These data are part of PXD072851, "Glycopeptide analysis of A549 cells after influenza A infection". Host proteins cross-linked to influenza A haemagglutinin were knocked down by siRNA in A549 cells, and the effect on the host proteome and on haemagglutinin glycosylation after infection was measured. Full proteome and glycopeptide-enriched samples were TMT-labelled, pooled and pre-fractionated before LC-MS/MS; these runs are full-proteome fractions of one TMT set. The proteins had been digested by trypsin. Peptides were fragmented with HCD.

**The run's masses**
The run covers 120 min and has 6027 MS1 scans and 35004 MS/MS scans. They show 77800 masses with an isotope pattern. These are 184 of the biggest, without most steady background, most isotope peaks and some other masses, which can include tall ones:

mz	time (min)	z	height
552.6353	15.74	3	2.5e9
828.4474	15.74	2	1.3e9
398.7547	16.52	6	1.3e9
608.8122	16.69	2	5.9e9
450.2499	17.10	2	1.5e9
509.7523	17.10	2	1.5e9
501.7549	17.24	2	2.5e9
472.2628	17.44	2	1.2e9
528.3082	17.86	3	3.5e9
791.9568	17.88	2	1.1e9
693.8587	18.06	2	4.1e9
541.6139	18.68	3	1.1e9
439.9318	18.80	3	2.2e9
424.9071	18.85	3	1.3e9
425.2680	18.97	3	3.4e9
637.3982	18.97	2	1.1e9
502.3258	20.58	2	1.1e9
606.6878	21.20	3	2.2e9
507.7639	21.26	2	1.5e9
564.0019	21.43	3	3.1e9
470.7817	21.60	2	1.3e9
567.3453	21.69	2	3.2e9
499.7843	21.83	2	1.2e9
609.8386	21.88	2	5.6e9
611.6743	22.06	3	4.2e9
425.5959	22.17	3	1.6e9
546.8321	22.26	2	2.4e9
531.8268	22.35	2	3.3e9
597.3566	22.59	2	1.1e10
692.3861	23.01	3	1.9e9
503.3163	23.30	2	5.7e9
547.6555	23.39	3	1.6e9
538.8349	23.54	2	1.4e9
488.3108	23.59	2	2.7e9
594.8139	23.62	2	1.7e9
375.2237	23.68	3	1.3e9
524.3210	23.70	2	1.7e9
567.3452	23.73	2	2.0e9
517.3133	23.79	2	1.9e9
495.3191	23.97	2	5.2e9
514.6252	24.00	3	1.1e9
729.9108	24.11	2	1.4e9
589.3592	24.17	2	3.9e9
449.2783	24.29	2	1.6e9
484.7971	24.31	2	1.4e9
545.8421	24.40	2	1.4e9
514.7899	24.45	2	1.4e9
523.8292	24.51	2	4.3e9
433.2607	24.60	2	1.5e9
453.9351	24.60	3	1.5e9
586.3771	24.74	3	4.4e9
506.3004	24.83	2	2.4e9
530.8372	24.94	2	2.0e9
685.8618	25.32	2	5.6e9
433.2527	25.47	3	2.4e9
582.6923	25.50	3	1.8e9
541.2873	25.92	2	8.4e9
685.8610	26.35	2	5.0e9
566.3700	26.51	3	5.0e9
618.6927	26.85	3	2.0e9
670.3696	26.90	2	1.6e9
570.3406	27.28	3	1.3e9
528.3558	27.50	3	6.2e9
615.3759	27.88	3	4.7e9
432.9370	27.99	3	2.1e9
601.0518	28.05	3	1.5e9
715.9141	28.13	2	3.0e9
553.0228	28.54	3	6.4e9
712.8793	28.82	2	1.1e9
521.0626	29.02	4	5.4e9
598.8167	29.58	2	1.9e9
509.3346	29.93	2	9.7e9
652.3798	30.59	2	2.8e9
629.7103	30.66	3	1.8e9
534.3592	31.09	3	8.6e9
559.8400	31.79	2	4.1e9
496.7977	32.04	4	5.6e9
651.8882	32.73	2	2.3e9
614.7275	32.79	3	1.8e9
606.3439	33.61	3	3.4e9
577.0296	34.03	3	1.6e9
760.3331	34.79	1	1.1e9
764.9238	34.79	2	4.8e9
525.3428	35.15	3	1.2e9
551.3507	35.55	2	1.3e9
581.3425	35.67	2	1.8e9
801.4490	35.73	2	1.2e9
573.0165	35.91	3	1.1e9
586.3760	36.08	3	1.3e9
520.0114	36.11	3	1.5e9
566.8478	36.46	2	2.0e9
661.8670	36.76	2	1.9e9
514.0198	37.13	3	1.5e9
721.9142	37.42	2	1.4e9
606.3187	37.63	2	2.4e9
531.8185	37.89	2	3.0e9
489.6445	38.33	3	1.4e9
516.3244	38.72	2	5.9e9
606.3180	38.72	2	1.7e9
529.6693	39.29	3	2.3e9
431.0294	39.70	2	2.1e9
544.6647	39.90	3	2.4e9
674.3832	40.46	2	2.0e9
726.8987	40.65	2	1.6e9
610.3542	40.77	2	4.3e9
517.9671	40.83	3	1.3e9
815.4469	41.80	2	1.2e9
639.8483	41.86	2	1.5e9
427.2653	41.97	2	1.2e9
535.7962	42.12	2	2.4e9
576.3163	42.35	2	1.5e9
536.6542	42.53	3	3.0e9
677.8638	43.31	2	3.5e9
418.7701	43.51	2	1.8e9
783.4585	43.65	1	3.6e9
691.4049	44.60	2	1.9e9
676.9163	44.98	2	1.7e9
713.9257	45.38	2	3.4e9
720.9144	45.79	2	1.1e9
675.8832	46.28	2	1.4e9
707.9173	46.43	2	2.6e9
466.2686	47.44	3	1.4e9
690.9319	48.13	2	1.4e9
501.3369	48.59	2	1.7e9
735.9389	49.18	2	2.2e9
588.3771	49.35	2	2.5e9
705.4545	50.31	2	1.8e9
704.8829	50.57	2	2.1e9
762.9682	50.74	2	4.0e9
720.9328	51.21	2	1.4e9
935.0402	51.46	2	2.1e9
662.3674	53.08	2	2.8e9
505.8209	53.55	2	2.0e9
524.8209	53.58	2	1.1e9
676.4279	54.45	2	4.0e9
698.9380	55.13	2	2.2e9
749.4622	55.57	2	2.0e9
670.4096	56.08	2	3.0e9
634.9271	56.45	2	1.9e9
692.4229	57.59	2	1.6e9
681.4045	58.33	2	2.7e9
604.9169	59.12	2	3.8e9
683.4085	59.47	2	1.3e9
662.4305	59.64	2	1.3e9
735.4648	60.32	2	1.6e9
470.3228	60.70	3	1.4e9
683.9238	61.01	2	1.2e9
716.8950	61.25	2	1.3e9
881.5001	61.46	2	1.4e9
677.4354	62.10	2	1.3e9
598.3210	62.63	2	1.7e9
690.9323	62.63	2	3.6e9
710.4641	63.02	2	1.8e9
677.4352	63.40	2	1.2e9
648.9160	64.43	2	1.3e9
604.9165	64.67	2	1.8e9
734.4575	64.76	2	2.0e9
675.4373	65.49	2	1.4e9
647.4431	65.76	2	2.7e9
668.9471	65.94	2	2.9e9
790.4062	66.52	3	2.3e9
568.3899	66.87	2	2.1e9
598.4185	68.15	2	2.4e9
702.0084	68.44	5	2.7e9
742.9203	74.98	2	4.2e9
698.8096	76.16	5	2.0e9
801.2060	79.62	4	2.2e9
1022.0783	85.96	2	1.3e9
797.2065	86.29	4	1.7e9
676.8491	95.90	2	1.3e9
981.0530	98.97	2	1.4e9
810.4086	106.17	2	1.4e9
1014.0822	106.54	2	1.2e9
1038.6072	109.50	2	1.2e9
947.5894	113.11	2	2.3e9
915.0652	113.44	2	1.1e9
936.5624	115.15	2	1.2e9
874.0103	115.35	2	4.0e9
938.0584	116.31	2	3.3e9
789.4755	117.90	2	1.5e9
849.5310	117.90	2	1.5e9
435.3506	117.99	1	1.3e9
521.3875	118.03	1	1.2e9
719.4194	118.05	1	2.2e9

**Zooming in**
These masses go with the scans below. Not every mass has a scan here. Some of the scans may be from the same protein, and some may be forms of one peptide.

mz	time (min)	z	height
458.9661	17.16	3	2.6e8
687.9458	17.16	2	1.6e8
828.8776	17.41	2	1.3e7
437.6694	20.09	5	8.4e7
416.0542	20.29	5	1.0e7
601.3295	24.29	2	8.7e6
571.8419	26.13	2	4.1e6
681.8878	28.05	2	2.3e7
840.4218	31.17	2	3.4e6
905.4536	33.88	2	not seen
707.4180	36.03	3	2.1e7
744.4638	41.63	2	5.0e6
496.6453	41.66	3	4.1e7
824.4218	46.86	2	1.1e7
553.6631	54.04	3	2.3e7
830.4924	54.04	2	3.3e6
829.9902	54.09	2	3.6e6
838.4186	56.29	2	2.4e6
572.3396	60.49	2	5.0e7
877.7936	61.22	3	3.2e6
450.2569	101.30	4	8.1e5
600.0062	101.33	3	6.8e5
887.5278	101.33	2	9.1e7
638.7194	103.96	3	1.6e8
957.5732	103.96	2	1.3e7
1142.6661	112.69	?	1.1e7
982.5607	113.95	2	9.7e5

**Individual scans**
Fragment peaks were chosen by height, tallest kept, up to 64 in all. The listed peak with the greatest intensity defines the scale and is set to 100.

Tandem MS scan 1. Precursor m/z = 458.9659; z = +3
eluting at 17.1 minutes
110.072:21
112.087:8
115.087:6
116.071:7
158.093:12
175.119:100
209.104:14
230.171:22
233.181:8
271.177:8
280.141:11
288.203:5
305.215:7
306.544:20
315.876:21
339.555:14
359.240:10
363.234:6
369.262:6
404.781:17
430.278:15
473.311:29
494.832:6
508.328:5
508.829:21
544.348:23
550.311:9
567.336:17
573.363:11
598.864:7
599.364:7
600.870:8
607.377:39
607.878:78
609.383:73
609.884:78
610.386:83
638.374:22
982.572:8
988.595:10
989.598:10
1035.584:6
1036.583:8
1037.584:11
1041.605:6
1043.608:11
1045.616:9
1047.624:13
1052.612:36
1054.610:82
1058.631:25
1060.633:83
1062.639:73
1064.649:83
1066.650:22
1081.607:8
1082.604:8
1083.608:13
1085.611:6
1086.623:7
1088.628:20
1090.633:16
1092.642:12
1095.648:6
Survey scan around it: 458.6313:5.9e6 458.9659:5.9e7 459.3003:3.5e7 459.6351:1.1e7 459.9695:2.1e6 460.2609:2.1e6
Peak assignments: 175.119: y1 +R, 288.203: y2 +I, 359.240: y3 +A, 430.278: y4 +A, 567.336: y5 +H, 638.374: y6 +A, 369.262: b1²⁺ +(tmtpro)-K(tmtpro), 404.781: b2²⁺ +A, 473.311: b3²⁺ +H, 508.829: b4²⁺ +A, 544.348: b5²⁺ +A, 158.093: y1-NH3, 271.177: y2-NH3, 550.311: y5-NH3, 280.141: int(AHA), 110.072: imm(H), 112.087: imm(R-NH3), 305.215: cleaved tag
Best match: (tmtpro)-K(tmtpro)AHAAIR (prob. 99%)
Source protein: Large ribosomal subunit protein uL18 (RPL5, P46777)

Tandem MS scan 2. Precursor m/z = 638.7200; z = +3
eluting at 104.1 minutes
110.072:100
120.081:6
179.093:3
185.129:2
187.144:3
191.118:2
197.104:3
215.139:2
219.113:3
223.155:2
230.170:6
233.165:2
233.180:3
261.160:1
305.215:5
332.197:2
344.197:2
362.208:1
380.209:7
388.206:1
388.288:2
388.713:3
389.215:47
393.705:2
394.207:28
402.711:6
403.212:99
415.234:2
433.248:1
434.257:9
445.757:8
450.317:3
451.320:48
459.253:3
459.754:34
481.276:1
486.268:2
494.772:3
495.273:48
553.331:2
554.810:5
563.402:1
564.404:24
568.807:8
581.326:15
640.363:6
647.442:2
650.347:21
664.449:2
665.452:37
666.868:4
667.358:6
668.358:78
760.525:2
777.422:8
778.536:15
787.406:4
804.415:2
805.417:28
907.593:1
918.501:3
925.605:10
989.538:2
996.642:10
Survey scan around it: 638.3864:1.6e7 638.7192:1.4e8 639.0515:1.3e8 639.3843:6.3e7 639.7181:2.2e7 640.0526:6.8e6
Peak assignments: 451.320: y1 +K(tmtpro), 564.404: y2 +I, 665.452: y3 +T, 778.536: y4 +L, 925.605: y5 +F, 996.642: y6 +A, 434.257: b1 +(tmtpro)-E, 581.326: b2 +F, 668.358: b3 +S, 805.417: b4 +H, 403.212: b4²⁺, 918.501: b5 +I, 459.754: b5²⁺, 989.538: b6 +A, 495.273: b6²⁺, 568.807: b7²⁺ +F, 647.442: y3-H2O, 760.525: y4-H2O, 907.593: y5-H2O, 650.347: b3-H2O, 787.406: b4-H2O, 394.207: b4-H2O²⁺, 486.268: b6-H2O²⁺, 666.868: b9-H2O²⁺, 553.331: a2, 640.363: a3, 777.422: a4, 185.129: int(IA), 187.144: int(LT-CO), 191.118: int(AF-CO), 215.139: int(LT), 219.113: int(AF), 233.165: int(FL-CO), 261.160: int(FL), 332.197: int(IAF), 344.197: int(FLT-H2O), 362.208: int(FLT), 433.248: int(AFLT), 110.072: imm(H), 120.081: imm(F), 305.215: cleaved tag
Best match: (tmtpro)-EFSHIAFLTIK(tmtpro) (prob. 99%)
Source protein: Lysosomal protective protein (CTSA, P10619)

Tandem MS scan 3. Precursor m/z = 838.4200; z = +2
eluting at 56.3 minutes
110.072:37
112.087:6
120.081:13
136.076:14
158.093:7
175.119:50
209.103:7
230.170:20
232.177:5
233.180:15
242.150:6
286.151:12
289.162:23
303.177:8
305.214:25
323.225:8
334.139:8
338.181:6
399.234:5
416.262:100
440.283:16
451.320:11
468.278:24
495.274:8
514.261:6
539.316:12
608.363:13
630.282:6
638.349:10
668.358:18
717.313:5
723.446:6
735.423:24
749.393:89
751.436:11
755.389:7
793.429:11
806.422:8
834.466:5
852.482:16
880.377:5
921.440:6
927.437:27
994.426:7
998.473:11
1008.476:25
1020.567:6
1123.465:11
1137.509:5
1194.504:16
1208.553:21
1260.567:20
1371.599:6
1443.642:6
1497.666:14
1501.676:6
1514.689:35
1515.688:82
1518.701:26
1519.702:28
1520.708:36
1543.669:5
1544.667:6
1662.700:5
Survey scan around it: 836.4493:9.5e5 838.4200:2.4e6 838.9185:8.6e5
Peak assignments: 175.119: y1 +R, 303.177: y2 +Q, 416.262: y3 +I, 749.393: y6 +AFD, 921.440: y8 +GD, 1008.476: y9 +S, 1137.509: y10 +E, 1208.553: y11 +A, 468.278: b1 +(tmtpro)-Y, 539.316: b2 +A, 668.358: b3 +E, 755.389: b4 +S, 927.437: b6 +GD, 998.473: b7 +A, 1260.567: b9 +FD, 158.093: y1-NH3, 286.151: y2-NH3, 399.234: y3-NH3, 514.261: y4-NH3, 440.283: a1, 242.150: int(IQ), 334.139: int(DAF), 112.087: imm(R-NH3), 120.081: imm(F), 136.076: imm(Y), 305.214: cleaved tag
Best match: (tmtpro)-YAESGDAFDIQR (prob. 99%)
Source protein: Thromboxane-A synthase (TBXAS1, P24557)
Further peaks fit a co-eluting peptide: (tmtpro)-MTTLTPAYHAENYSPEDNR (3+, m/z 838.74): 289.162: y2, 630.282: y5, 638.349: b3, 717.313: y6, 751.436: b4, 852.482: b5, 880.377: y7, 994.426: y8, 1020.567: b7, 1123.465: y9, 1194.504: y10

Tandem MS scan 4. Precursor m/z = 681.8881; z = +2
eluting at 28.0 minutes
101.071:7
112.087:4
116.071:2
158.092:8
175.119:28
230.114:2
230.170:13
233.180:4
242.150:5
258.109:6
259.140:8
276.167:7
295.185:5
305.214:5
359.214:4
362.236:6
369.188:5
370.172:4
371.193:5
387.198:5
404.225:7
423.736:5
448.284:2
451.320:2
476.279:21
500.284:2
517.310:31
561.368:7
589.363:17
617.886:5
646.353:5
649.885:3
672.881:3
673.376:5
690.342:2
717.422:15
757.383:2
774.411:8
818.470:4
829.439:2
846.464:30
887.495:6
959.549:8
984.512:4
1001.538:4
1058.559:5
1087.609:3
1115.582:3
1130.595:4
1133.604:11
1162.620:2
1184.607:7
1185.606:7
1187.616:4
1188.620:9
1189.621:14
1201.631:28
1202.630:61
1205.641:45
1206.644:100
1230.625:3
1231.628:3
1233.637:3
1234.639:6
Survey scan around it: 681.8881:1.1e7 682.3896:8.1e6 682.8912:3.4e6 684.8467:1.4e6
Peak assignments: 175.119: y1 +R, 276.167: y2 +T, 404.225: y3 +Q, 517.310: y4 +I, 646.353: y5 +E, 774.411: y6 +Q, 887.495: y7 +I, 1001.538: y8 +N, 362.236: b1 +(tmtpro)-G, 476.279: b2 +N, 589.363: b3 +I, 717.422: b4 +Q, 846.464: b5 +E, 959.549: b6 +I, 1087.609: b7 +Q, 158.092: y1-NH3, 259.140: y2-NH3, 387.198: y3-NH3, 500.284: y4-NH3, 757.383: y6-NH3, 984.512: y8-NH3, 829.439: b5-NH3, 448.284: a2, 561.368: a3, 818.470: a5, 672.881: precursor-H2O²⁺, 673.376: precursor-NH3²⁺, 371.193: int(IQE), 101.071: imm(Q), 112.087: imm(R-NH3), 305.214: cleaved tag
Best match: (tmtpro)-GNIQEIQTR (prob. 99%)
Source protein: Ribosome-releasing factor 2, mitochondrial (GFM2, Q969S9)

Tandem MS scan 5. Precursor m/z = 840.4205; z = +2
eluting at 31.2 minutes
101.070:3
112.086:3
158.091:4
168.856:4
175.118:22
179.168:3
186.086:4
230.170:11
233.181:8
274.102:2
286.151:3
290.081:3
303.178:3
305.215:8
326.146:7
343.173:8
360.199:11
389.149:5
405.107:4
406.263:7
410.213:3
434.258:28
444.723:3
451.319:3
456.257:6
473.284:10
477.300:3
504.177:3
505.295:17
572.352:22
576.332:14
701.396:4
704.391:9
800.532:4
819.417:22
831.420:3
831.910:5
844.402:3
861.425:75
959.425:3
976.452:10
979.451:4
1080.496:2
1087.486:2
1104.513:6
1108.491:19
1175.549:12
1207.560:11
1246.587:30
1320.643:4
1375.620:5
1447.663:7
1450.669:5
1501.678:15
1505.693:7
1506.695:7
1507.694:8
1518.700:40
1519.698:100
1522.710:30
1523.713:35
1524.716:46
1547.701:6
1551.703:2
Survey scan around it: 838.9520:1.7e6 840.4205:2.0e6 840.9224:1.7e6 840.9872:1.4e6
Peak assignments: 175.118: y1 +R, 303.178: y2 +Q, 360.199: y3 +G, 473.284: y4 +L, 572.352: y5 +V, 701.396: y6 +E, 861.425: y7 +C(cam), 976.452: y8 +D, 1104.513: y9 +Q, 1175.549: y10 +A, 1246.587: y11 +A, 434.258: b1 +(tmtpro)-E, 505.295: b2 +A, 576.332: b3 +A, 704.391: b4 +Q, 819.417: b5 +D, 979.451: b6 +C(cam), 1108.491: b7 +E, 1207.560: b8 +V, 1320.643: b9 +L, 158.091: y1-NH3, 286.151: y2-NH3, 343.173: y3-NH3, 456.257: y4-NH3, 844.402: y7-NH3, 959.425: y8-NH3, 1087.486: y9-NH3, 406.263: a1, 477.300: a2, 1080.496: a7, 831.420: precursor-H2O²⁺, 831.910: precursor-NH3²⁺, 186.086: int(GQ), 290.081: int(C(cam)E), 389.149: int(C(cam)EV), 405.107: int(DC(cam)E), 504.177: int(DC(cam)EV), 101.070: imm(Q), 112.086: imm(R-NH3), 305.215: cleaved tag
Best match: (tmtpro)-EAAQDC(cam)EVLGQR (prob. 99%)
Source protein: Thromboxane-A synthase (TBXAS1, P24557)

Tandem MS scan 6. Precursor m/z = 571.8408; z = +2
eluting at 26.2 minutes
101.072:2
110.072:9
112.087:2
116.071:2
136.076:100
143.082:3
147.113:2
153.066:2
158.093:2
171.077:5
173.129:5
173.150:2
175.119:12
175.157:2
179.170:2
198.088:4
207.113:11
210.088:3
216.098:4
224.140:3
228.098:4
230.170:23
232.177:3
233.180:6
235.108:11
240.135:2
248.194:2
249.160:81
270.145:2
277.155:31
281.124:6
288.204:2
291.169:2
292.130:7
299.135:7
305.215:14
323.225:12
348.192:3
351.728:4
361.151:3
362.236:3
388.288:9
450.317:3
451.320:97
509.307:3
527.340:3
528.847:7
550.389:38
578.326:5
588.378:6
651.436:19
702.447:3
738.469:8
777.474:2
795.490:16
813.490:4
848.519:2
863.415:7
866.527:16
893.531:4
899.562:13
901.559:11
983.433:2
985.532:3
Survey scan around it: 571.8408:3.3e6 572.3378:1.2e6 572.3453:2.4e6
Peak assignments: 451.320: y1 +K(tmtpro), 550.389: y2 +V, 651.436: y3 +T, 738.469: y4 +S, 795.490: y5 +G, 866.527: y6 +A, 277.155: b2 +LY, 348.192: b3 +A, 777.474: y5-H2O, 848.519: y6-H2O, 249.160: a2, 198.088: int(AGS-H2O), 207.113: int(YA-CO), 216.098: int(AGS), 235.108: int(YA), 292.130: int(YAG), 136.076: imm(Y), 305.215: cleaved tag
Best match: LYAGSTVK(tmtpro) (prob. 99%)
Source protein: Thioredoxin reductase 1, cytoplasmic (TXNRD1, Q16881)

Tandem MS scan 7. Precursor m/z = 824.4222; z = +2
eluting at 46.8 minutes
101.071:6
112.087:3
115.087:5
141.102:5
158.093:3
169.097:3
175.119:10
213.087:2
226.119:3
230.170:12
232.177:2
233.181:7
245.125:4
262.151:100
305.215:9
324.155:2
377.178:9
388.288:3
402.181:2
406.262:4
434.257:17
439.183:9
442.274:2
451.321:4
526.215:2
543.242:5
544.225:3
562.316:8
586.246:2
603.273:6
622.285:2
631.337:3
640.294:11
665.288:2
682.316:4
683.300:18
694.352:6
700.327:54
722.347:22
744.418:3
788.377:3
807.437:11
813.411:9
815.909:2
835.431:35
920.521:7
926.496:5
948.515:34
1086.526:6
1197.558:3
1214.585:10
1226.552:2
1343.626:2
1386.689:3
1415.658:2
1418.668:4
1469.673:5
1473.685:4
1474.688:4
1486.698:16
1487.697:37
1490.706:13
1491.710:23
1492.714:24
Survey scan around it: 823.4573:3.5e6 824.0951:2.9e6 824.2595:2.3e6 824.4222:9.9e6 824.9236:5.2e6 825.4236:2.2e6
Peak assignments: 175.119: y1 +R, 262.151: y2 +S, 377.178: y3 +D, 603.273: y5 +PE, 700.327: y6 +P, 813.411: y7 +L, 926.496: y8 +L, 1086.526: y9 +C(cam), 1214.585: y10 +Q, 434.257: b1 +(tmtpro)-E, 562.316: b2 +Q, 722.347: b3 +C(cam), 835.431: b4 +L, 948.515: b5 +L, 1386.689: b9, 158.093: y1-NH3, 245.125: y2-NH3, 586.246: y5-NH3, 682.316: y6-H2O, 683.300: y6-NH3, 1197.558: y10-NH3, 406.262: a1, 694.352: a3, 807.437: a4, 920.521: a5, 815.909: precursor-NH3²⁺, 324.155: int(PPE), 402.181: int(QC(cam)L), 439.183: int(PPED), 526.215: int(PPEDS), 101.071: imm(Q), 112.087: imm(R-NH3), 305.215: cleaved tag
Best match: (tmtpro)-EQC(cam)LLPPEDSR (prob. 99%)
Source protein: Catechol O-methyltransferase domain-containing protein 1 (COMTD1, Q86VU5)

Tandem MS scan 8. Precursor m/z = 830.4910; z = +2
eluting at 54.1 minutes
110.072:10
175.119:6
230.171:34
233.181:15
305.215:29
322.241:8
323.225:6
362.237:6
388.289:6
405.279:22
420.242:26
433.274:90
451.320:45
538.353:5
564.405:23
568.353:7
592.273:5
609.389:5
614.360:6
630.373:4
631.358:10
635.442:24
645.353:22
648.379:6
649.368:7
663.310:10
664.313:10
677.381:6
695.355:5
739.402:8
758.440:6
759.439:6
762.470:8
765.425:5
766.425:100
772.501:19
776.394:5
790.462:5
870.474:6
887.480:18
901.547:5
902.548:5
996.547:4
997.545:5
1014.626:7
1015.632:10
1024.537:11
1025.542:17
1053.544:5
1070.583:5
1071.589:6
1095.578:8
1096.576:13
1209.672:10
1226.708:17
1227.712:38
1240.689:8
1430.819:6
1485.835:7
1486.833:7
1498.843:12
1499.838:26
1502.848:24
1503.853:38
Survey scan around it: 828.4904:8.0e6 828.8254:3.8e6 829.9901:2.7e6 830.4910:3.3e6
Peak assignments: 451.320: y1 +K(tmtpro), 564.405: y2 +L, 635.442: y3 +A, 772.501: y4 +H, 901.547: y5 +E, 1014.626: y6 +L, 1226.708: y8 +PD, 433.274: b1 +(tmtpro)-Q, 645.353: b3 +PD, 758.440: b4 +L, 887.480: b5 +E, 1024.537: b6 +H, 1095.578: b7 +A, 1209.672: y8-NH3, 405.279: a1, 996.547: a6, 592.273: int(PDLEH), 663.310: int(PDLEHA), 110.072: imm(H), 305.215: cleaved tag, 664.313: int(PDLEHA)+i, 759.439: b4+i, 902.548: y5+i, 997.545: a6+i, 1015.632: y6+i, 1025.542: b6+i, 1096.576: b7+i, 1227.712: y8+i
Best match: (tmtpro)-QPDLEHALK(tmtpro) with an M+1 precursor (prob. 99%)
Source protein: Ribosome-releasing factor 2, mitochondrial (GFM2, Q969S9)

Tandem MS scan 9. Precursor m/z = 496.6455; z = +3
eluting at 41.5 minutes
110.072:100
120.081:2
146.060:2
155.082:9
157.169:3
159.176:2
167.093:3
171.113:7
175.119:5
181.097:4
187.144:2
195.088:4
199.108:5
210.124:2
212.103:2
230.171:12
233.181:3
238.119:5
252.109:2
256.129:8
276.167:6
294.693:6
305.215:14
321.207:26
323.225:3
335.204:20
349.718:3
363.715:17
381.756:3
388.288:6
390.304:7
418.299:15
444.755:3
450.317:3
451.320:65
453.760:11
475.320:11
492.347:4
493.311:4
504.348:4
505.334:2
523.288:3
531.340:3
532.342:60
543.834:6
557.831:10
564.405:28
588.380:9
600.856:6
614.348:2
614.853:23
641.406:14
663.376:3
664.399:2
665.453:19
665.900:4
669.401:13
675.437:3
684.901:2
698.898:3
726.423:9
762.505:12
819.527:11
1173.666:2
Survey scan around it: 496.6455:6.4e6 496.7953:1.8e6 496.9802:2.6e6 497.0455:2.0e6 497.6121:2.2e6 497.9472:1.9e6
Peak assignments: 451.320: y1 +K(tmtpro), 564.405: y2 +L, 665.453: y3 +T, 762.505: y4 +P, 381.756: y4²⁺, 819.527: y5 +G, 418.299: b1 +(tmtpro)-I, 475.320: b2 +G, 532.342: b3 +G, 669.401: b4 +H, 335.204: b4²⁺, 726.423: b5 +G, 363.715: b5²⁺, 453.760: b7-H2O²⁺, 390.304: a1, 504.348: a3, 641.406: a4, 155.082: int(GP), 167.093: int(GH-CO), 171.113: int(PT-CO), 181.097: int(PT-H2O), 195.088: int(GH), 199.108: int(PT), 238.119: int(GPT-H2O), 252.109: int(GGH), 256.129: int(GPT), 110.072: imm(H), 305.215: cleaved tag
Best match: (tmtpro)-IGGHGPTLK(tmtpro) (prob. 99%)
Source protein: Thioredoxin reductase 1, cytoplasmic (TXNRD1, Q16881)

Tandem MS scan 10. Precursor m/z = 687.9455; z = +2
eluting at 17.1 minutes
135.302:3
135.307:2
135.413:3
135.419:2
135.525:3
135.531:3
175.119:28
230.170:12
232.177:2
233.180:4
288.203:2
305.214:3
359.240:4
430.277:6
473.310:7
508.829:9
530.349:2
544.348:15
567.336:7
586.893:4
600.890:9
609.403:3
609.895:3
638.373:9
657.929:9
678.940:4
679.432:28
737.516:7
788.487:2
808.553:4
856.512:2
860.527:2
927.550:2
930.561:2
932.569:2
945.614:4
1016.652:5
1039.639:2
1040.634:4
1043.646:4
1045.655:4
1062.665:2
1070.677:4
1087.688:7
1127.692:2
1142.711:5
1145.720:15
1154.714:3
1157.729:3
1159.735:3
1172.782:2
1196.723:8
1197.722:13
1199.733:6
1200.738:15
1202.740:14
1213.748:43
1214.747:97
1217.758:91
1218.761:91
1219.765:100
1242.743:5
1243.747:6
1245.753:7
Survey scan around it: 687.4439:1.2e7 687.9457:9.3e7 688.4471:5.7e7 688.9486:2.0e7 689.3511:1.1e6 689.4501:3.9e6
Same neutral mass as scan 1, in a different charge state and at about the same time. The peaks in common include that scan's b4²⁺, b5²⁺, y1, y2, y3, y4, y5 and y6.
Peak assignments: 175.119: y1 +R, 288.203: y2 +I, 359.240: y3 +A, 430.277: y4 +A, 567.336: y5 +H, 638.373: y6 +A, 737.516: b1 +(tmtpro)-K(tmtpro), 808.553: b2 +A, 945.614: b3 +H, 1016.652: b4 +A, 508.829: b4²⁺, 1087.688: b5 +A, 544.348: b5²⁺, 600.890: b6²⁺ +I, 678.940: precursor-H2O²⁺, 679.432: precursor-NH3²⁺, 305.214: cleaved tag
Best match: (tmtpro)-K(tmtpro)AHAAIR (prob. 99%)
Source protein: Large ribosomal subunit protein uL18 (RPL5, P46777)

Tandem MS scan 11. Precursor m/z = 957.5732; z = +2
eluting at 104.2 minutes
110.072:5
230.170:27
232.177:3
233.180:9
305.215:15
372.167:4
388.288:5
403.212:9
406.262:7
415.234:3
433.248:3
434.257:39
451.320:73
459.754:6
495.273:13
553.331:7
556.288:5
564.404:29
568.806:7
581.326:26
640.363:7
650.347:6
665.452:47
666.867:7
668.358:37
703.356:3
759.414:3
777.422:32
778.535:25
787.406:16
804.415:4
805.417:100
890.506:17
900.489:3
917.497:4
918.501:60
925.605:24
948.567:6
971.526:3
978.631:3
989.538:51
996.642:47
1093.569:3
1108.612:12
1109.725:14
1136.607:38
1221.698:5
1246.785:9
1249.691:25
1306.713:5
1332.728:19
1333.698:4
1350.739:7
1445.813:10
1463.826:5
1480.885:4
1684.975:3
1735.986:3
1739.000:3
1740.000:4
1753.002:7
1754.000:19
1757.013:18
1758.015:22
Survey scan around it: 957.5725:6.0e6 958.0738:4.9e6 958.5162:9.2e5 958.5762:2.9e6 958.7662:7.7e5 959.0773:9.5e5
Same neutral mass as scan 2, at another charge and at about the same time. The peaks in common include that scan's b6²⁺, b7²⁺, y1, y2, y3, y4, y5 and y6.
Peak assignments: 451.320: y1 +K(tmtpro), 564.404: y2 +I, 665.452: y3 +T, 778.535: y4 +L, 925.605: y5 +F, 996.642: y6 +A, 1109.725: y7 +I, 1246.785: y8 +H, 1480.885: y10 +FS, 434.257: b1 +(tmtpro)-E, 581.326: b2 +F, 668.358: b3 +S, 805.417: b4 +H, 918.501: b5 +I, 459.754: b5²⁺, 989.538: b6 +A, 495.273: b6²⁺, 1136.607: b7 +F, 568.806: b7²⁺, 1249.691: b8 +L, 1350.739: b9 +T, 1463.826: b10 +I, 978.631: y6-H2O, 650.347: b3-H2O, 787.406: b4-H2O, 900.489: b5-H2O, 971.526: b6-H2O, 1332.728: b9-H2O, 666.867: b9-H2O²⁺, 1445.813: b10-H2O, 406.262: a1, 553.331: a2, 640.363: a3, 777.422: a4, 890.506: a5, 1108.612: a7, 1221.698: a8, 948.567: precursor-H2O²⁺, 372.167: int(FSH), 433.248: int(AFLT), 110.072: imm(H), 305.215: cleaved tag
Best match: (tmtpro)-EFSHIAFLTIK(tmtpro) (prob. 99%)
Source protein: Lysosomal protective protein (CTSA, P10619)

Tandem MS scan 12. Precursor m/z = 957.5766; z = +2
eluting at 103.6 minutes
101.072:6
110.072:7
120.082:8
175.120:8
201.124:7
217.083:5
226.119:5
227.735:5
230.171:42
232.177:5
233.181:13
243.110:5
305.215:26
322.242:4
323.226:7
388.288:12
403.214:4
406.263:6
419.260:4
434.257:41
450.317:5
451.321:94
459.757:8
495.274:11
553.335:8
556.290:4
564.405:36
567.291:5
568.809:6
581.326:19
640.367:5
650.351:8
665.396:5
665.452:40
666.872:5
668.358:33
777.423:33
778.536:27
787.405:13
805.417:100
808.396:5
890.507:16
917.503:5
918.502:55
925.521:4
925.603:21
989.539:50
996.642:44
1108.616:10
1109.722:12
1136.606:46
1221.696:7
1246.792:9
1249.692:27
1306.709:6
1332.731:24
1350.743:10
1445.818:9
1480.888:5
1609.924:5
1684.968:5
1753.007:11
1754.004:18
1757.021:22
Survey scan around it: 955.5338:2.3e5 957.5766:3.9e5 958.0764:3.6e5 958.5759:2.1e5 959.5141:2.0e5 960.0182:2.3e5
The same neutral mass as scan 2, in a different charge state and at about the same time. Shared peaks include scan 2's b6²⁺, b7²⁺, y1, y2, y3, y4, y5 and y6.
Peak assignments: 451.321: y1 +K(tmtpro), 564.405: y2 +I, 665.452: y3 +T, 778.536: y4 +L, 925.603: y5 +F, 996.642: y6 +A, 1109.722: y7 +I, 1246.792: y8 +H, 1480.888: y10 +FS, 434.257: b1 +(tmtpro)-E, 581.326: b2 +F, 668.358: b3 +S, 805.417: b4 +H, 918.502: b5 +I, 459.757: b5²⁺, 989.539: b6 +A, 495.274: b6²⁺, 1136.606: b7 +F, 568.809: b7²⁺, 1249.692: b8 +L, 1350.743: b9 +T, 650.351: b3-H2O, 787.405: b4-H2O, 1332.731: b9-H2O, 666.872: b9-H2O²⁺, 1445.818: b10-H2O, 406.263: a1, 553.335: a2, 640.367: a3, 777.423: a4, 890.507: a5, 1108.616: a7, 1221.696: a8, 110.072: imm(H), 120.082: imm(F), 305.215: cleaved tag
Best match: (tmtpro)-EFSHIAFLTIK(tmtpro) (prob. 99%)
Source protein: Lysosomal protective protein (CTSA, P10619)

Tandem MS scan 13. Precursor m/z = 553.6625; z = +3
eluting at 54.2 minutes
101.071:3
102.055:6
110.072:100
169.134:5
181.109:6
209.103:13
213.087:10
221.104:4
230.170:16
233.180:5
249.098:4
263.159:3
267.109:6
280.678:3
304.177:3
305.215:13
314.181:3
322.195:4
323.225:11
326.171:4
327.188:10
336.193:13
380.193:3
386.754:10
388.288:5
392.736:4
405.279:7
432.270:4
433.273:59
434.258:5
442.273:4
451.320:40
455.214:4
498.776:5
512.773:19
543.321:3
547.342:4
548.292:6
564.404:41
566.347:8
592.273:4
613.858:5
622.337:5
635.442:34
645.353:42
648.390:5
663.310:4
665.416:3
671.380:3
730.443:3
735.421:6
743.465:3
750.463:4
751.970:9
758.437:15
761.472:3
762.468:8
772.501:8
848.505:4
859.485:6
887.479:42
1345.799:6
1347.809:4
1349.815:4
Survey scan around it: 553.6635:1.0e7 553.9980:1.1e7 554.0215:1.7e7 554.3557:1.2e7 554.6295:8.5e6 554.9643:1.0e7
Peak assignments: 451.320: y1 +K(tmtpro), 564.404: y2 +L, 635.442: y3 +A, 772.501: y4 +H, 386.754: y4²⁺, 613.858: y8²⁺, 433.273: b1 +(tmtpro)-Q, 645.353: b3 +PD, 758.437: b4 +L, 887.479: b5 +E, 512.773: b6²⁺ +H, 548.292: b7²⁺ +A, 442.273: y5-H2O²⁺, 405.279: a1, 730.443: a4, 859.485: a5, 181.109: int(HA-CO), 209.103: int(HA), 213.087: int(PD), 249.098: int(EH-H2O), 267.109: int(EH), 326.171: int(PDL), 380.193: int(LEH), 455.214: int(PDLE), 592.273: int(PDLEH), 663.310: int(PDLEHA), 101.071: imm(Q), 102.055: imm(E), 110.072: imm(H), 305.215: cleaved tag
Best match: (tmtpro)-QPDLEHALK(tmtpro) (prob. 99%)
Source protein: Ribosome-releasing factor 2, mitochondrial (GFM2, Q969S9)

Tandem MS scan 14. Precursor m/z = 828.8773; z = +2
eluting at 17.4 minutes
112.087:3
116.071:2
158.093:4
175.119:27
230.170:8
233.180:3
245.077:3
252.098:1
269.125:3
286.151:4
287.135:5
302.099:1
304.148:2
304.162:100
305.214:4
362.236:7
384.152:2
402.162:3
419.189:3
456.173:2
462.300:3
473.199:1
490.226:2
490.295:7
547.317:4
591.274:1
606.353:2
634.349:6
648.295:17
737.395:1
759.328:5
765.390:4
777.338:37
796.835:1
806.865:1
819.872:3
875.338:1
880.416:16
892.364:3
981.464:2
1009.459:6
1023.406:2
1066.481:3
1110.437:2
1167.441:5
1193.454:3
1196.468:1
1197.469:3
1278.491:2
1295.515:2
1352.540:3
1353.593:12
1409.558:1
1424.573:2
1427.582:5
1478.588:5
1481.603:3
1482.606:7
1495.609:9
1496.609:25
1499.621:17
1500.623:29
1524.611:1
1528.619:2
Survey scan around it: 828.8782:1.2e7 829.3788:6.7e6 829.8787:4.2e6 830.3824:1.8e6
Peak assignments: 175.119: y1 +R, 304.162: y2 +E, 419.189: y3 +D, 490.226: y4 +A, 591.274: y5 +T, 648.295: y6 +G, 777.338: y7 +E, 892.364: y8 +D, 1023.406: y9 +M, 1110.437: y10 +S, 1295.515: y12 +QG, 362.236: b1 +(tmtpro)-G, 490.295: b2 +Q, 547.317: b3 +G, 634.349: b4 +S, 765.390: b5 +M, 880.416: b6 +D, 1009.459: b7 +E, 1066.481: b8 +G, 1353.593: b11 +TAD, 158.093: y1-NH3, 286.151: y2-H2O, 287.135: y2-NH3, 402.162: y3-NH3, 473.199: y4-NH3, 759.328: y7-H2O, 875.338: y8-NH3, 1278.491: y12-NH3, 462.300: a2, 606.353: a4, 737.395: a5, 981.464: a7, 819.872: precursor-H2O²⁺, 245.077: int(DE), 302.099: int(DEG), 112.087: imm(R-NH3), 305.214: cleaved tag
Best match: (tmtpro)-GQGSMDEGTADER (prob. 99%)
Source protein: Lysosome membrane protein 2 (SCARB2, Q14108)

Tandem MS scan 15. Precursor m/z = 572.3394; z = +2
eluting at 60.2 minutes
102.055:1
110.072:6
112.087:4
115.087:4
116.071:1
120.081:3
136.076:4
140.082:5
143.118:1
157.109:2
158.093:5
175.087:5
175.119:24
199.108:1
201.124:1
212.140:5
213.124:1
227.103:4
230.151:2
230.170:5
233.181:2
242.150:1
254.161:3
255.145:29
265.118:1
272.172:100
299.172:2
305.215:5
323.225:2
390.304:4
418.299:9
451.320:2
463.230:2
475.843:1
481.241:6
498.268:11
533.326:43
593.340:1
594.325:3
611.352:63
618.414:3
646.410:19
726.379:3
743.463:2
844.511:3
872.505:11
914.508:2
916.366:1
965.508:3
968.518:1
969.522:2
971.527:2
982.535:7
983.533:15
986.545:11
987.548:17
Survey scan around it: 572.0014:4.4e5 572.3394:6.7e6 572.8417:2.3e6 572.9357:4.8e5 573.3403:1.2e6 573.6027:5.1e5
Peak assignments: 175.119: y1 +R, 272.172: y2 +P, 498.268: y4 +PE, 611.352: y5 +I, 726.379: y6 +D, 418.299: b1 +(tmtpro)-L, 533.326: b2 +D, 646.410: b3 +I, 743.463: b4 +P, 872.505: b5 +E, 157.109: y1-H2O, 158.093: y1-NH3, 254.161: y2-H2O, 255.145: y2-NH3, 481.241: y4-NH3, 593.340: y5-H2O, 594.325: y5-NH3, 390.304: a1, 618.414: a3, 844.511: a5, 199.108: int(PE-CO), 227.103: int(PE), 102.055: imm(E), 112.087: imm(R-NH3), 305.215: cleaved tag
Best match: (tmtpro)-LDIPEPR (prob. 75%); (tmtpro)-IDIPEPR (prob. 20%)
Source protein: Plexin-B2 (PLXNB2, O15031) (or a close relative)

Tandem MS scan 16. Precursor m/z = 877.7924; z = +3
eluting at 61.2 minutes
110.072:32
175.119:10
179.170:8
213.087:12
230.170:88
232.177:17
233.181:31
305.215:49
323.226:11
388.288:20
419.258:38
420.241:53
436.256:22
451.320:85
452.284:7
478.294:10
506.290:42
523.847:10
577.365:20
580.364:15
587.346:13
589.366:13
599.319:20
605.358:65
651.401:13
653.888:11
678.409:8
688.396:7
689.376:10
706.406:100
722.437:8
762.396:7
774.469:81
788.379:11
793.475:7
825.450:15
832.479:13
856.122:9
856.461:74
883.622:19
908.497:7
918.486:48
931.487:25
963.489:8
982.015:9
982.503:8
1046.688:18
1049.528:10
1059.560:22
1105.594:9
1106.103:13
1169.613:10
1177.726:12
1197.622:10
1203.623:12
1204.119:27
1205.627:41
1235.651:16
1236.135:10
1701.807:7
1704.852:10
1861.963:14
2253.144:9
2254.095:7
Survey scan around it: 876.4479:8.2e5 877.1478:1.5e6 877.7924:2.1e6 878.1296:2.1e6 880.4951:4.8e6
Peak assignments: 451.320: y1 +K(tmtpro), 883.622: y2 +K(tmtpro), 1046.688: y3 +Y, 523.847: y3²⁺, 1177.726: y4 +M, 589.366: y4²⁺, 653.888: y5²⁺ +E, 963.489: y10²⁺, 419.258: b1 +(tmtpro)-N, 506.290: b2 +S, 605.358: b3 +V, 706.406: b4 +T, 918.486: b6 +PD, 1049.528: b7 +M, 1861.963: y10-CH4SO, 931.487: y10-CH4SO²⁺, 587.346: b3-H2O, 688.396: b4-H2O, 689.376: b4-NH3, 478.294: a2, 577.365: a3, 678.409: a4, 856.461: precursor-CH4SO³⁺, 305.215: cleaved tag
Best match: (tmtpro)-NSVTPDMM(ox)EEMYK(tmtpro)K(tmtpro) (prob. 90%); (tmtpro)-NSVTPDM(ox)MEEMYK(tmtpro)K(tmtpro) (prob. 5%)
Source protein: Large ribosomal subunit protein uL18 (RPL5, P46777)

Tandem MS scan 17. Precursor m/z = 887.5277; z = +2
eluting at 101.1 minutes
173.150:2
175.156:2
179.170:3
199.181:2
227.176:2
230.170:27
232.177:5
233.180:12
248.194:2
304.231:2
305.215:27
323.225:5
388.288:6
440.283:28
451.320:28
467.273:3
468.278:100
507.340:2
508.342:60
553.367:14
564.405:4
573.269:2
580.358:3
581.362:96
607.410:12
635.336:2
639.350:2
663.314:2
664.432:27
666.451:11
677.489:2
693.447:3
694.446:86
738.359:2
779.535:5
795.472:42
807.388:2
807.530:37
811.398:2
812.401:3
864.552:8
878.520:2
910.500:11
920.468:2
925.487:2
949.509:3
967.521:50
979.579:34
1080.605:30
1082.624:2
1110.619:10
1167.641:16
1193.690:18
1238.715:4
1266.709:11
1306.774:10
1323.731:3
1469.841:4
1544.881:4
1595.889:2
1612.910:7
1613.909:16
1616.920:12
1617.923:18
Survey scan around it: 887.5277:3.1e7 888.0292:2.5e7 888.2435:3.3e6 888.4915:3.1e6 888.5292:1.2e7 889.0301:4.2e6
Peak assignments: 451.320: y1 +K(tmtpro), 508.342: y2 +G, 607.410: y3 +V, 664.432: y4 +G, 795.472: y5 +M, 910.500: y6 +D, 967.521: y7 +G, 1080.605: y8 +I, 1193.690: y9 +I, 1306.774: y10 +I, 468.278: b1 +(tmtpro)-Y, 581.362: b2 +I, 694.446: b3 +I, 807.530: b4 +I, 864.552: b5 +G, 979.579: b6 +D, 1110.619: b7 +M, 1167.641: b8 +G, 1266.709: b9 +V, 1323.731: b10 +G, 949.509: y7-H2O, 440.283: a1, 553.367: a2, 666.451: a3, 779.535: a4, 1082.624: a7, 1238.715: a9, 878.520: precursor-H2O²⁺, 199.181: int(II-CO), 227.176: int(II), 305.215: cleaved tag
Best match: (tmtpro)-YIIIGDMGVGK(tmtpro) (prob. 99%)
Source protein: Ras-related protein Rab-14 (RAB14, P61106)

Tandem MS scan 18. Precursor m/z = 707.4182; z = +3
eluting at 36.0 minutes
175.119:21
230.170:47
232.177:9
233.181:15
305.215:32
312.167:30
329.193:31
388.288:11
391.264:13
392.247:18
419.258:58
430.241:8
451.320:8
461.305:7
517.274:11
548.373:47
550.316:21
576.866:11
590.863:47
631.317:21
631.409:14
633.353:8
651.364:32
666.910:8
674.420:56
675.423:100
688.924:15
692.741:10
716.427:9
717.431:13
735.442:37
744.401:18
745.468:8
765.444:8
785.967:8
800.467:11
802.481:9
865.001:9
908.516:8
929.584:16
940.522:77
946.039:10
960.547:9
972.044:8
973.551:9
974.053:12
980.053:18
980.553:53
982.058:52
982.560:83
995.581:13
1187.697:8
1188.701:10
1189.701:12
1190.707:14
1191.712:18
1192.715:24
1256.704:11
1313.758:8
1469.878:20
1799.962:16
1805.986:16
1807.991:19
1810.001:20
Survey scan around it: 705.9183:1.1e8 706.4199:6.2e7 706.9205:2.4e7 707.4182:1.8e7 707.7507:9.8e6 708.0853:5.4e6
Peak assignments: 175.119: y1 +R, 329.193: y3 +PG, 430.241: y4 +T, 517.274: y5 +S, 631.317: y6 +N, 744.401: y7 +I, 940.522: y9 +PV, 1469.878: y11 +PK(tmtpro), 735.442: y11²⁺, 785.967: y12²⁺ +T, 865.001: y14²⁺ +GT, 392.247: b1 +(tmtpro)-S, 550.316: b3 +GT, 651.364: b4 +T, 590.863: b6²⁺ +PK(tmtpro), 688.924: b8²⁺ +PV, 745.468: b9²⁺ +I, 802.481: b10²⁺ +N, 312.167: y3-NH3, 633.353: b4-H2O, 631.409: int(TPK(tmtpro)), 305.215: cleaved tag
Best match: (tmtpro)-SGTTPK(tmtpro)PVINSTPGR (prob. 99%)
Source protein: Cell division cycle 5-like protein (CDC5L, Q99459)

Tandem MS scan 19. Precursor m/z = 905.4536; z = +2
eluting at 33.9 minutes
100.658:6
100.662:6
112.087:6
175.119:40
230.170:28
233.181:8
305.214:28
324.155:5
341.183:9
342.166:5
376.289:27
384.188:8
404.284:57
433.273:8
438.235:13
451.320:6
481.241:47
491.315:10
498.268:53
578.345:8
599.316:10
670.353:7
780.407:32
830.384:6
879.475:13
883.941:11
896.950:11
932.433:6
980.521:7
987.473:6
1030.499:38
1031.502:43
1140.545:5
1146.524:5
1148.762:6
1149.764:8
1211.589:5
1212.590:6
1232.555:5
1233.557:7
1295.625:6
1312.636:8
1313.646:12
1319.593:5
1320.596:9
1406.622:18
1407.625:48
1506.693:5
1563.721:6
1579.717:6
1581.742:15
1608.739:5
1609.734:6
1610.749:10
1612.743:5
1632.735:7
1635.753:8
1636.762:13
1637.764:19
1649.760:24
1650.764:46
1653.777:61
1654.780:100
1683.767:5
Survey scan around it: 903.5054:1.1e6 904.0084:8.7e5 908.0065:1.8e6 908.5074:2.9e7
Peak assignments: 175.119: y1 +R, 498.268: y4 +PPE, 599.316: y5 +T, 670.353: y6 +A, 830.384: y7 +C(cam), 1030.499: y9 +VT, 1232.555: y11 +SD, 1319.593: y12 +S, 1406.622: y13 +S, 404.284: b1 +(tmtpro)-V, 491.315: b2 +S, 578.345: b3 +S, 780.407: b5 +SD, 879.475: b6 +V, 980.521: b7 +T, 1140.545: b8 +C(cam), 1211.589: b9 +A, 1312.636: b10 +T, 384.188: y3-NH3, 481.241: y4-NH3, 376.289: a1, 324.155: int(PPE), 112.087: imm(R-NH3), 305.214: cleaved tag, 1031.502: y9+i, 1212.590: b9+i, 1233.557: y11+i, 1313.646: b10+i
Best match: (tmtpro)-VSSSDVTC(cam)ATPPER (prob. 99%)
Source protein: Reticulon-4 receptor-like 2 (RTN4RL2, Q86UN3)

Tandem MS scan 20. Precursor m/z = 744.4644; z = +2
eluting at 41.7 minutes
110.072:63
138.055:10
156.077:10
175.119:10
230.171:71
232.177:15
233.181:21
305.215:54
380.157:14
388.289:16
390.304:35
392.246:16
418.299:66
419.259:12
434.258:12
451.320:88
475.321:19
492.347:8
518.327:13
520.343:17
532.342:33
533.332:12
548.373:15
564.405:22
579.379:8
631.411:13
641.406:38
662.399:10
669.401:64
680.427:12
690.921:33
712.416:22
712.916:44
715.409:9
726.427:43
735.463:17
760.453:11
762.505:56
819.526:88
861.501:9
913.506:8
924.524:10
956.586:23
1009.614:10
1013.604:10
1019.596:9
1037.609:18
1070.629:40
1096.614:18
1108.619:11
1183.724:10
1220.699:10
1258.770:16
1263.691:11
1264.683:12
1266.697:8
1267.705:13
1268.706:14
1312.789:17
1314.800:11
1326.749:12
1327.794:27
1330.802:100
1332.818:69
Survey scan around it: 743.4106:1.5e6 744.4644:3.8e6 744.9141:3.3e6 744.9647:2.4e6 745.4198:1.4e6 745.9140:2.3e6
Same neutral mass as scan 9, in a different charge state and at about the same time. Recurring here: scan 9's b2, b3, b4, b5, y1, y2, y4 and y5.
Peak assignments: 451.320: y1 +K(tmtpro), 564.405: y2 +L, 762.505: y4 +PT, 819.526: y5 +G, 956.586: y6 +H, 1013.604: y7 +G, 1070.629: y8 +G, 418.299: b1 +(tmtpro)-I, 475.321: b2 +G, 532.342: b3 +G, 669.401: b4 +H, 726.427: b5 +G, 924.524: b7 +PT, 1037.609: b8 +L, 1019.596: b8-H2O, 390.304: a1, 641.406: a4, 1009.614: a8, 735.463: precursor-H2O²⁺, 110.072: imm(H), 305.215: cleaved tag
Best match: (tmtpro)-IGGHGPTLK(tmtpro) (prob. 99%)
Source protein: Thioredoxin reductase 1, cytoplasmic (TXNRD1, Q16881)

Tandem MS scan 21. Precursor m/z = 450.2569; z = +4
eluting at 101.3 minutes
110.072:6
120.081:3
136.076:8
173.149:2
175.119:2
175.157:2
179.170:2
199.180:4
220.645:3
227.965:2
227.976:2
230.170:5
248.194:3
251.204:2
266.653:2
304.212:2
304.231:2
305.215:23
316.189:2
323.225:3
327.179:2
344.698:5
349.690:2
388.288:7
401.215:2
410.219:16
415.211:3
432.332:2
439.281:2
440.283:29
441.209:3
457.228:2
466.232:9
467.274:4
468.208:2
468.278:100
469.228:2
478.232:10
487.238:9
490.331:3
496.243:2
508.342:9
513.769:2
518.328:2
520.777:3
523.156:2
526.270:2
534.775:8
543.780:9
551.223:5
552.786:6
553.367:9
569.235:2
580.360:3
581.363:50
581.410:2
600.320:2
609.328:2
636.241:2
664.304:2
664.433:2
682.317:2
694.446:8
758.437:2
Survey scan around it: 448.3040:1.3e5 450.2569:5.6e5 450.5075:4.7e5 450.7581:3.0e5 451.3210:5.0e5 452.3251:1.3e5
Relative to scan 17, the neutral mass is about 23.96 Da heavier. The peaks in common include that scan's b1, b2, b3, y2 and y4.
Peak assignments: 508.342: y2 +GK(tmtpro), 304.212: y3²⁺ +V, 664.433: y4 +G, 496.243: y7²⁺ +GD(al)M, 552.786: y8²⁺ +I, 609.328: y9²⁺ +I, 468.278: b1 +(tmtpro)-Y, 581.363: b2 +I, 694.446: b3 +I, 490.331: y2-H2O, 487.238: y7-H2O²⁺, 543.780: y8-H2O²⁺, 600.320: y9-H2O²⁺, 440.283: a1, 553.367: a2, 136.076: imm(Y), 305.215: cleaved tag
Best match: (tmtpro)-YIIIGDMGVGK(tmtpro) + an aluminium ion in place of three protons (+23.958 Da) (site open) (prob. 90%)
Source protein: Ras-related protein Rab-14 (RAB14, P61106)

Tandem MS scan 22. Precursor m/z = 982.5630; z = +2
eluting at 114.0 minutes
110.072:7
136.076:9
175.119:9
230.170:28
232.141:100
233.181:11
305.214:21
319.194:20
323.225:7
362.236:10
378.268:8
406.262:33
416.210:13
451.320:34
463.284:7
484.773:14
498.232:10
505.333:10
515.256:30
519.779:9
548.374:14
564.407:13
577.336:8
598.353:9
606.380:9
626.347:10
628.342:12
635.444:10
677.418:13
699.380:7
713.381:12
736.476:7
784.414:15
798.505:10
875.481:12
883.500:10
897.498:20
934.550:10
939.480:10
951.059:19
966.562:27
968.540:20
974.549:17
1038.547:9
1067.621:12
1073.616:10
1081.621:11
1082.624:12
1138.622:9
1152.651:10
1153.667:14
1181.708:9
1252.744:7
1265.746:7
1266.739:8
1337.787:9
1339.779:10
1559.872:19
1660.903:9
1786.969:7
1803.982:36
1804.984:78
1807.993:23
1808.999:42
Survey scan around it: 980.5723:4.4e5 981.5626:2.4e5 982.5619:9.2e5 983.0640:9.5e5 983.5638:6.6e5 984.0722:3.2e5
Peak assignments: 175.119: y1 +R, 232.141: y2 +G, 515.256: y5 +PAD, 628.342: y6 +L, 699.380: y7 +A, 883.500: y9 +AL, 1067.621: y11 +AL, 406.262: b1 +(tmtpro)-T, 463.284: b2 +G, 626.347: b3 +Y, 713.381: b4 +S, 784.414: b5 +A, 897.498: b6 +L, 968.540: b7 +A, 1081.621: b8 +L, 1152.651: b9 +A, 1265.746: b10 +L, 498.232: y5-NH3, 378.268: a1, 598.353: a3, 136.076: imm(Y), 305.214: cleaved tag, 1082.624: b8+i, 1266.739: b10+i
Best match: (tmtpro)-TGYSALALALALPADGR (prob. 99%)
Source protein: Catechol O-methyltransferase domain-containing protein 1 (COMTD1, Q86VU5)

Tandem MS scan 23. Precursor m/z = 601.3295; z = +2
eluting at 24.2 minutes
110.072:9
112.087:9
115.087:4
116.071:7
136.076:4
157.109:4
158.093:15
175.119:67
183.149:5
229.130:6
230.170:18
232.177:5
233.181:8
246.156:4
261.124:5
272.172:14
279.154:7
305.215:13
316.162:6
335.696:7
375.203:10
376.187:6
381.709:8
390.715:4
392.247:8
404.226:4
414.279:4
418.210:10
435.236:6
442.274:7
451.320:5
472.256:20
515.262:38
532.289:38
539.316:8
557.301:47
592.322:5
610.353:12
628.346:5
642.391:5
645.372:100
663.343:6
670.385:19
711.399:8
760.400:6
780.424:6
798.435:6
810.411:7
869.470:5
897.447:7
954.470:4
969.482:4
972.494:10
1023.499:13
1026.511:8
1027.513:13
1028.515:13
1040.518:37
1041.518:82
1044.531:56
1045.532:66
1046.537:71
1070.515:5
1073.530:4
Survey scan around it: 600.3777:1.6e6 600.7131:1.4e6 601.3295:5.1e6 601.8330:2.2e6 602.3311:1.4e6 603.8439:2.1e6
Peak assignments: 175.119: y1 +R, 246.156: y2 +A, 404.226: y4 +AS, 663.343: y7 +ATS, 810.411: y8 +F, 392.247: b1 +(tmtpro)-S, 539.316: b2 +F, 610.353: b3 +A, 711.399: b4 +T, 798.435: b5 +S, 869.470: b6 +A, 157.109: y1-H2O, 158.093: y1-NH3, 229.130: y2-NH3, 316.162: y3-NH3, 780.424: b5-H2O, 592.322: precursor-H2O²⁺, 112.087: imm(R-NH3), 305.215: cleaved tag
Best match: (tmtpro)-SFATSASAR (prob. 99%)
Source protein: Actin remodeling regulator NHS (NHS, Q6T4R5)

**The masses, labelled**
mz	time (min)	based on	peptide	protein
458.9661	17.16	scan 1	(tmtpro)-K(tmtpro)AHAAIR	RPL5
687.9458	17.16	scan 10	(tmtpro)-K(tmtpro)AHAAIR	RPL5
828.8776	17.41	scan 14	(tmtpro)-GQGSMDEGTADER	SCARB2
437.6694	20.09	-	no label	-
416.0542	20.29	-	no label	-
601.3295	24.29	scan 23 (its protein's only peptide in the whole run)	(tmtpro)-SFATSASAR	NHS (rests on one peptide)
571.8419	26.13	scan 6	LYAGSTVK(tmtpro)	TXNRD1
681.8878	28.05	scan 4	(tmtpro)-GNIQEIQTR	GFM2
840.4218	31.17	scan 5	(tmtpro)-EAAQDC(cam)EVLGQR	TBXAS1
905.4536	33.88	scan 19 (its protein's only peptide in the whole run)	(tmtpro)-VSSSDVTC(cam)ATPPER	RTN4RL2 (rests on one peptide)
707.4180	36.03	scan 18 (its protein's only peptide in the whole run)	(tmtpro)-SGTTPK(tmtpro)PVINSTPGR	CDC5L (rests on one peptide)
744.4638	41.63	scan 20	(tmtpro)-IGGHGPTLK(tmtpro)	TXNRD1
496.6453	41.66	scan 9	(tmtpro)-IGGHGPTLK(tmtpro)	TXNRD1
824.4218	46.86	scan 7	(tmtpro)-EQC(cam)LLPPEDSR	COMTD1
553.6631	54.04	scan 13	(tmtpro)-QPDLEHALK(tmtpro)	GFM2
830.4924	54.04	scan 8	(tmtpro)-QPDLEHALK(tmtpro) with an M+1 precursor	GFM2
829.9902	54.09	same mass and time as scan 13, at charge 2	(tmtpro)-QPDLEHALK(tmtpro)	GFM2
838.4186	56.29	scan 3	(tmtpro)-YAESGDAFDIQR	TBXAS1
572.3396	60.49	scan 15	(tmtpro)-LDIPEPR (I or L uncertain)	PLXNB2 (or a close relative)
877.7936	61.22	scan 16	(tmtpro)-NSVTPDMM(ox)EEMYK(tmtpro)K(tmtpro) (site uncertain)	RPL5
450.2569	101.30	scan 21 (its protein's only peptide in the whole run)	(tmtpro)-YIIIGDMGVGK(tmtpro) with an aluminium ion in place of three protons (+23.958 Da); the site is not settled	RAB14 (rests on one peptide)
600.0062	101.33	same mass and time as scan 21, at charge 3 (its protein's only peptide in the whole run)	(tmtpro)-YIIIGDMGVGK(tmtpro) with an aluminium ion in place of three protons (+23.958 Da) (unlocalised)	RAB14 (rests on one peptide)
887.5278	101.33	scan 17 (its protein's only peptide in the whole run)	(tmtpro)-YIIIGDMGVGK(tmtpro)	RAB14 (rests on one peptide)
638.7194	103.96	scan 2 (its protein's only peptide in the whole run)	(tmtpro)-EFSHIAFLTIK(tmtpro)	CTSA (rests on one peptide)
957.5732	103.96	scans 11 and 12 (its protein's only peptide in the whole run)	(tmtpro)-EFSHIAFLTIK(tmtpro)	CTSA (rests on one peptide)
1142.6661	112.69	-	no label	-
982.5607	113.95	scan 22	(tmtpro)-TGYSALALALALPADGR	COMTD1

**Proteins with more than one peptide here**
- Scans 1, 10 and 16: 2 peptides of Large ribosomal subunit protein uL18 (RPL5, P46777). These scans cover residues 229-248 of its 297 residues.
- Scans 3 and 5: 2 peptides of Thromboxane-A synthase (TBXAS1, P24557). These scans cover residues 169-180 and 413-424 of its 533 residues.
- Scans 4, 8 and 13: 2 peptides of Ribosome-releasing factor 2, mitochondrial (GFM2, Q969S9). These scans cover residues 502-510 and 713-721 of its 779 residues.
- Scans 6, 9 and 20: 2 peptides of Thioredoxin reductase 1, cytoplasmic (TXNRD1, Q16881). These scans cover residues 130-138 and 507-514 of its 649 residues.
- Scans 7 and 22: 2 peptides of Catechol O-methyltransferase domain-containing protein 1 (COMTD1, Q86VU5). These scans cover residues 43-53 and 113-129 of its 262 residues.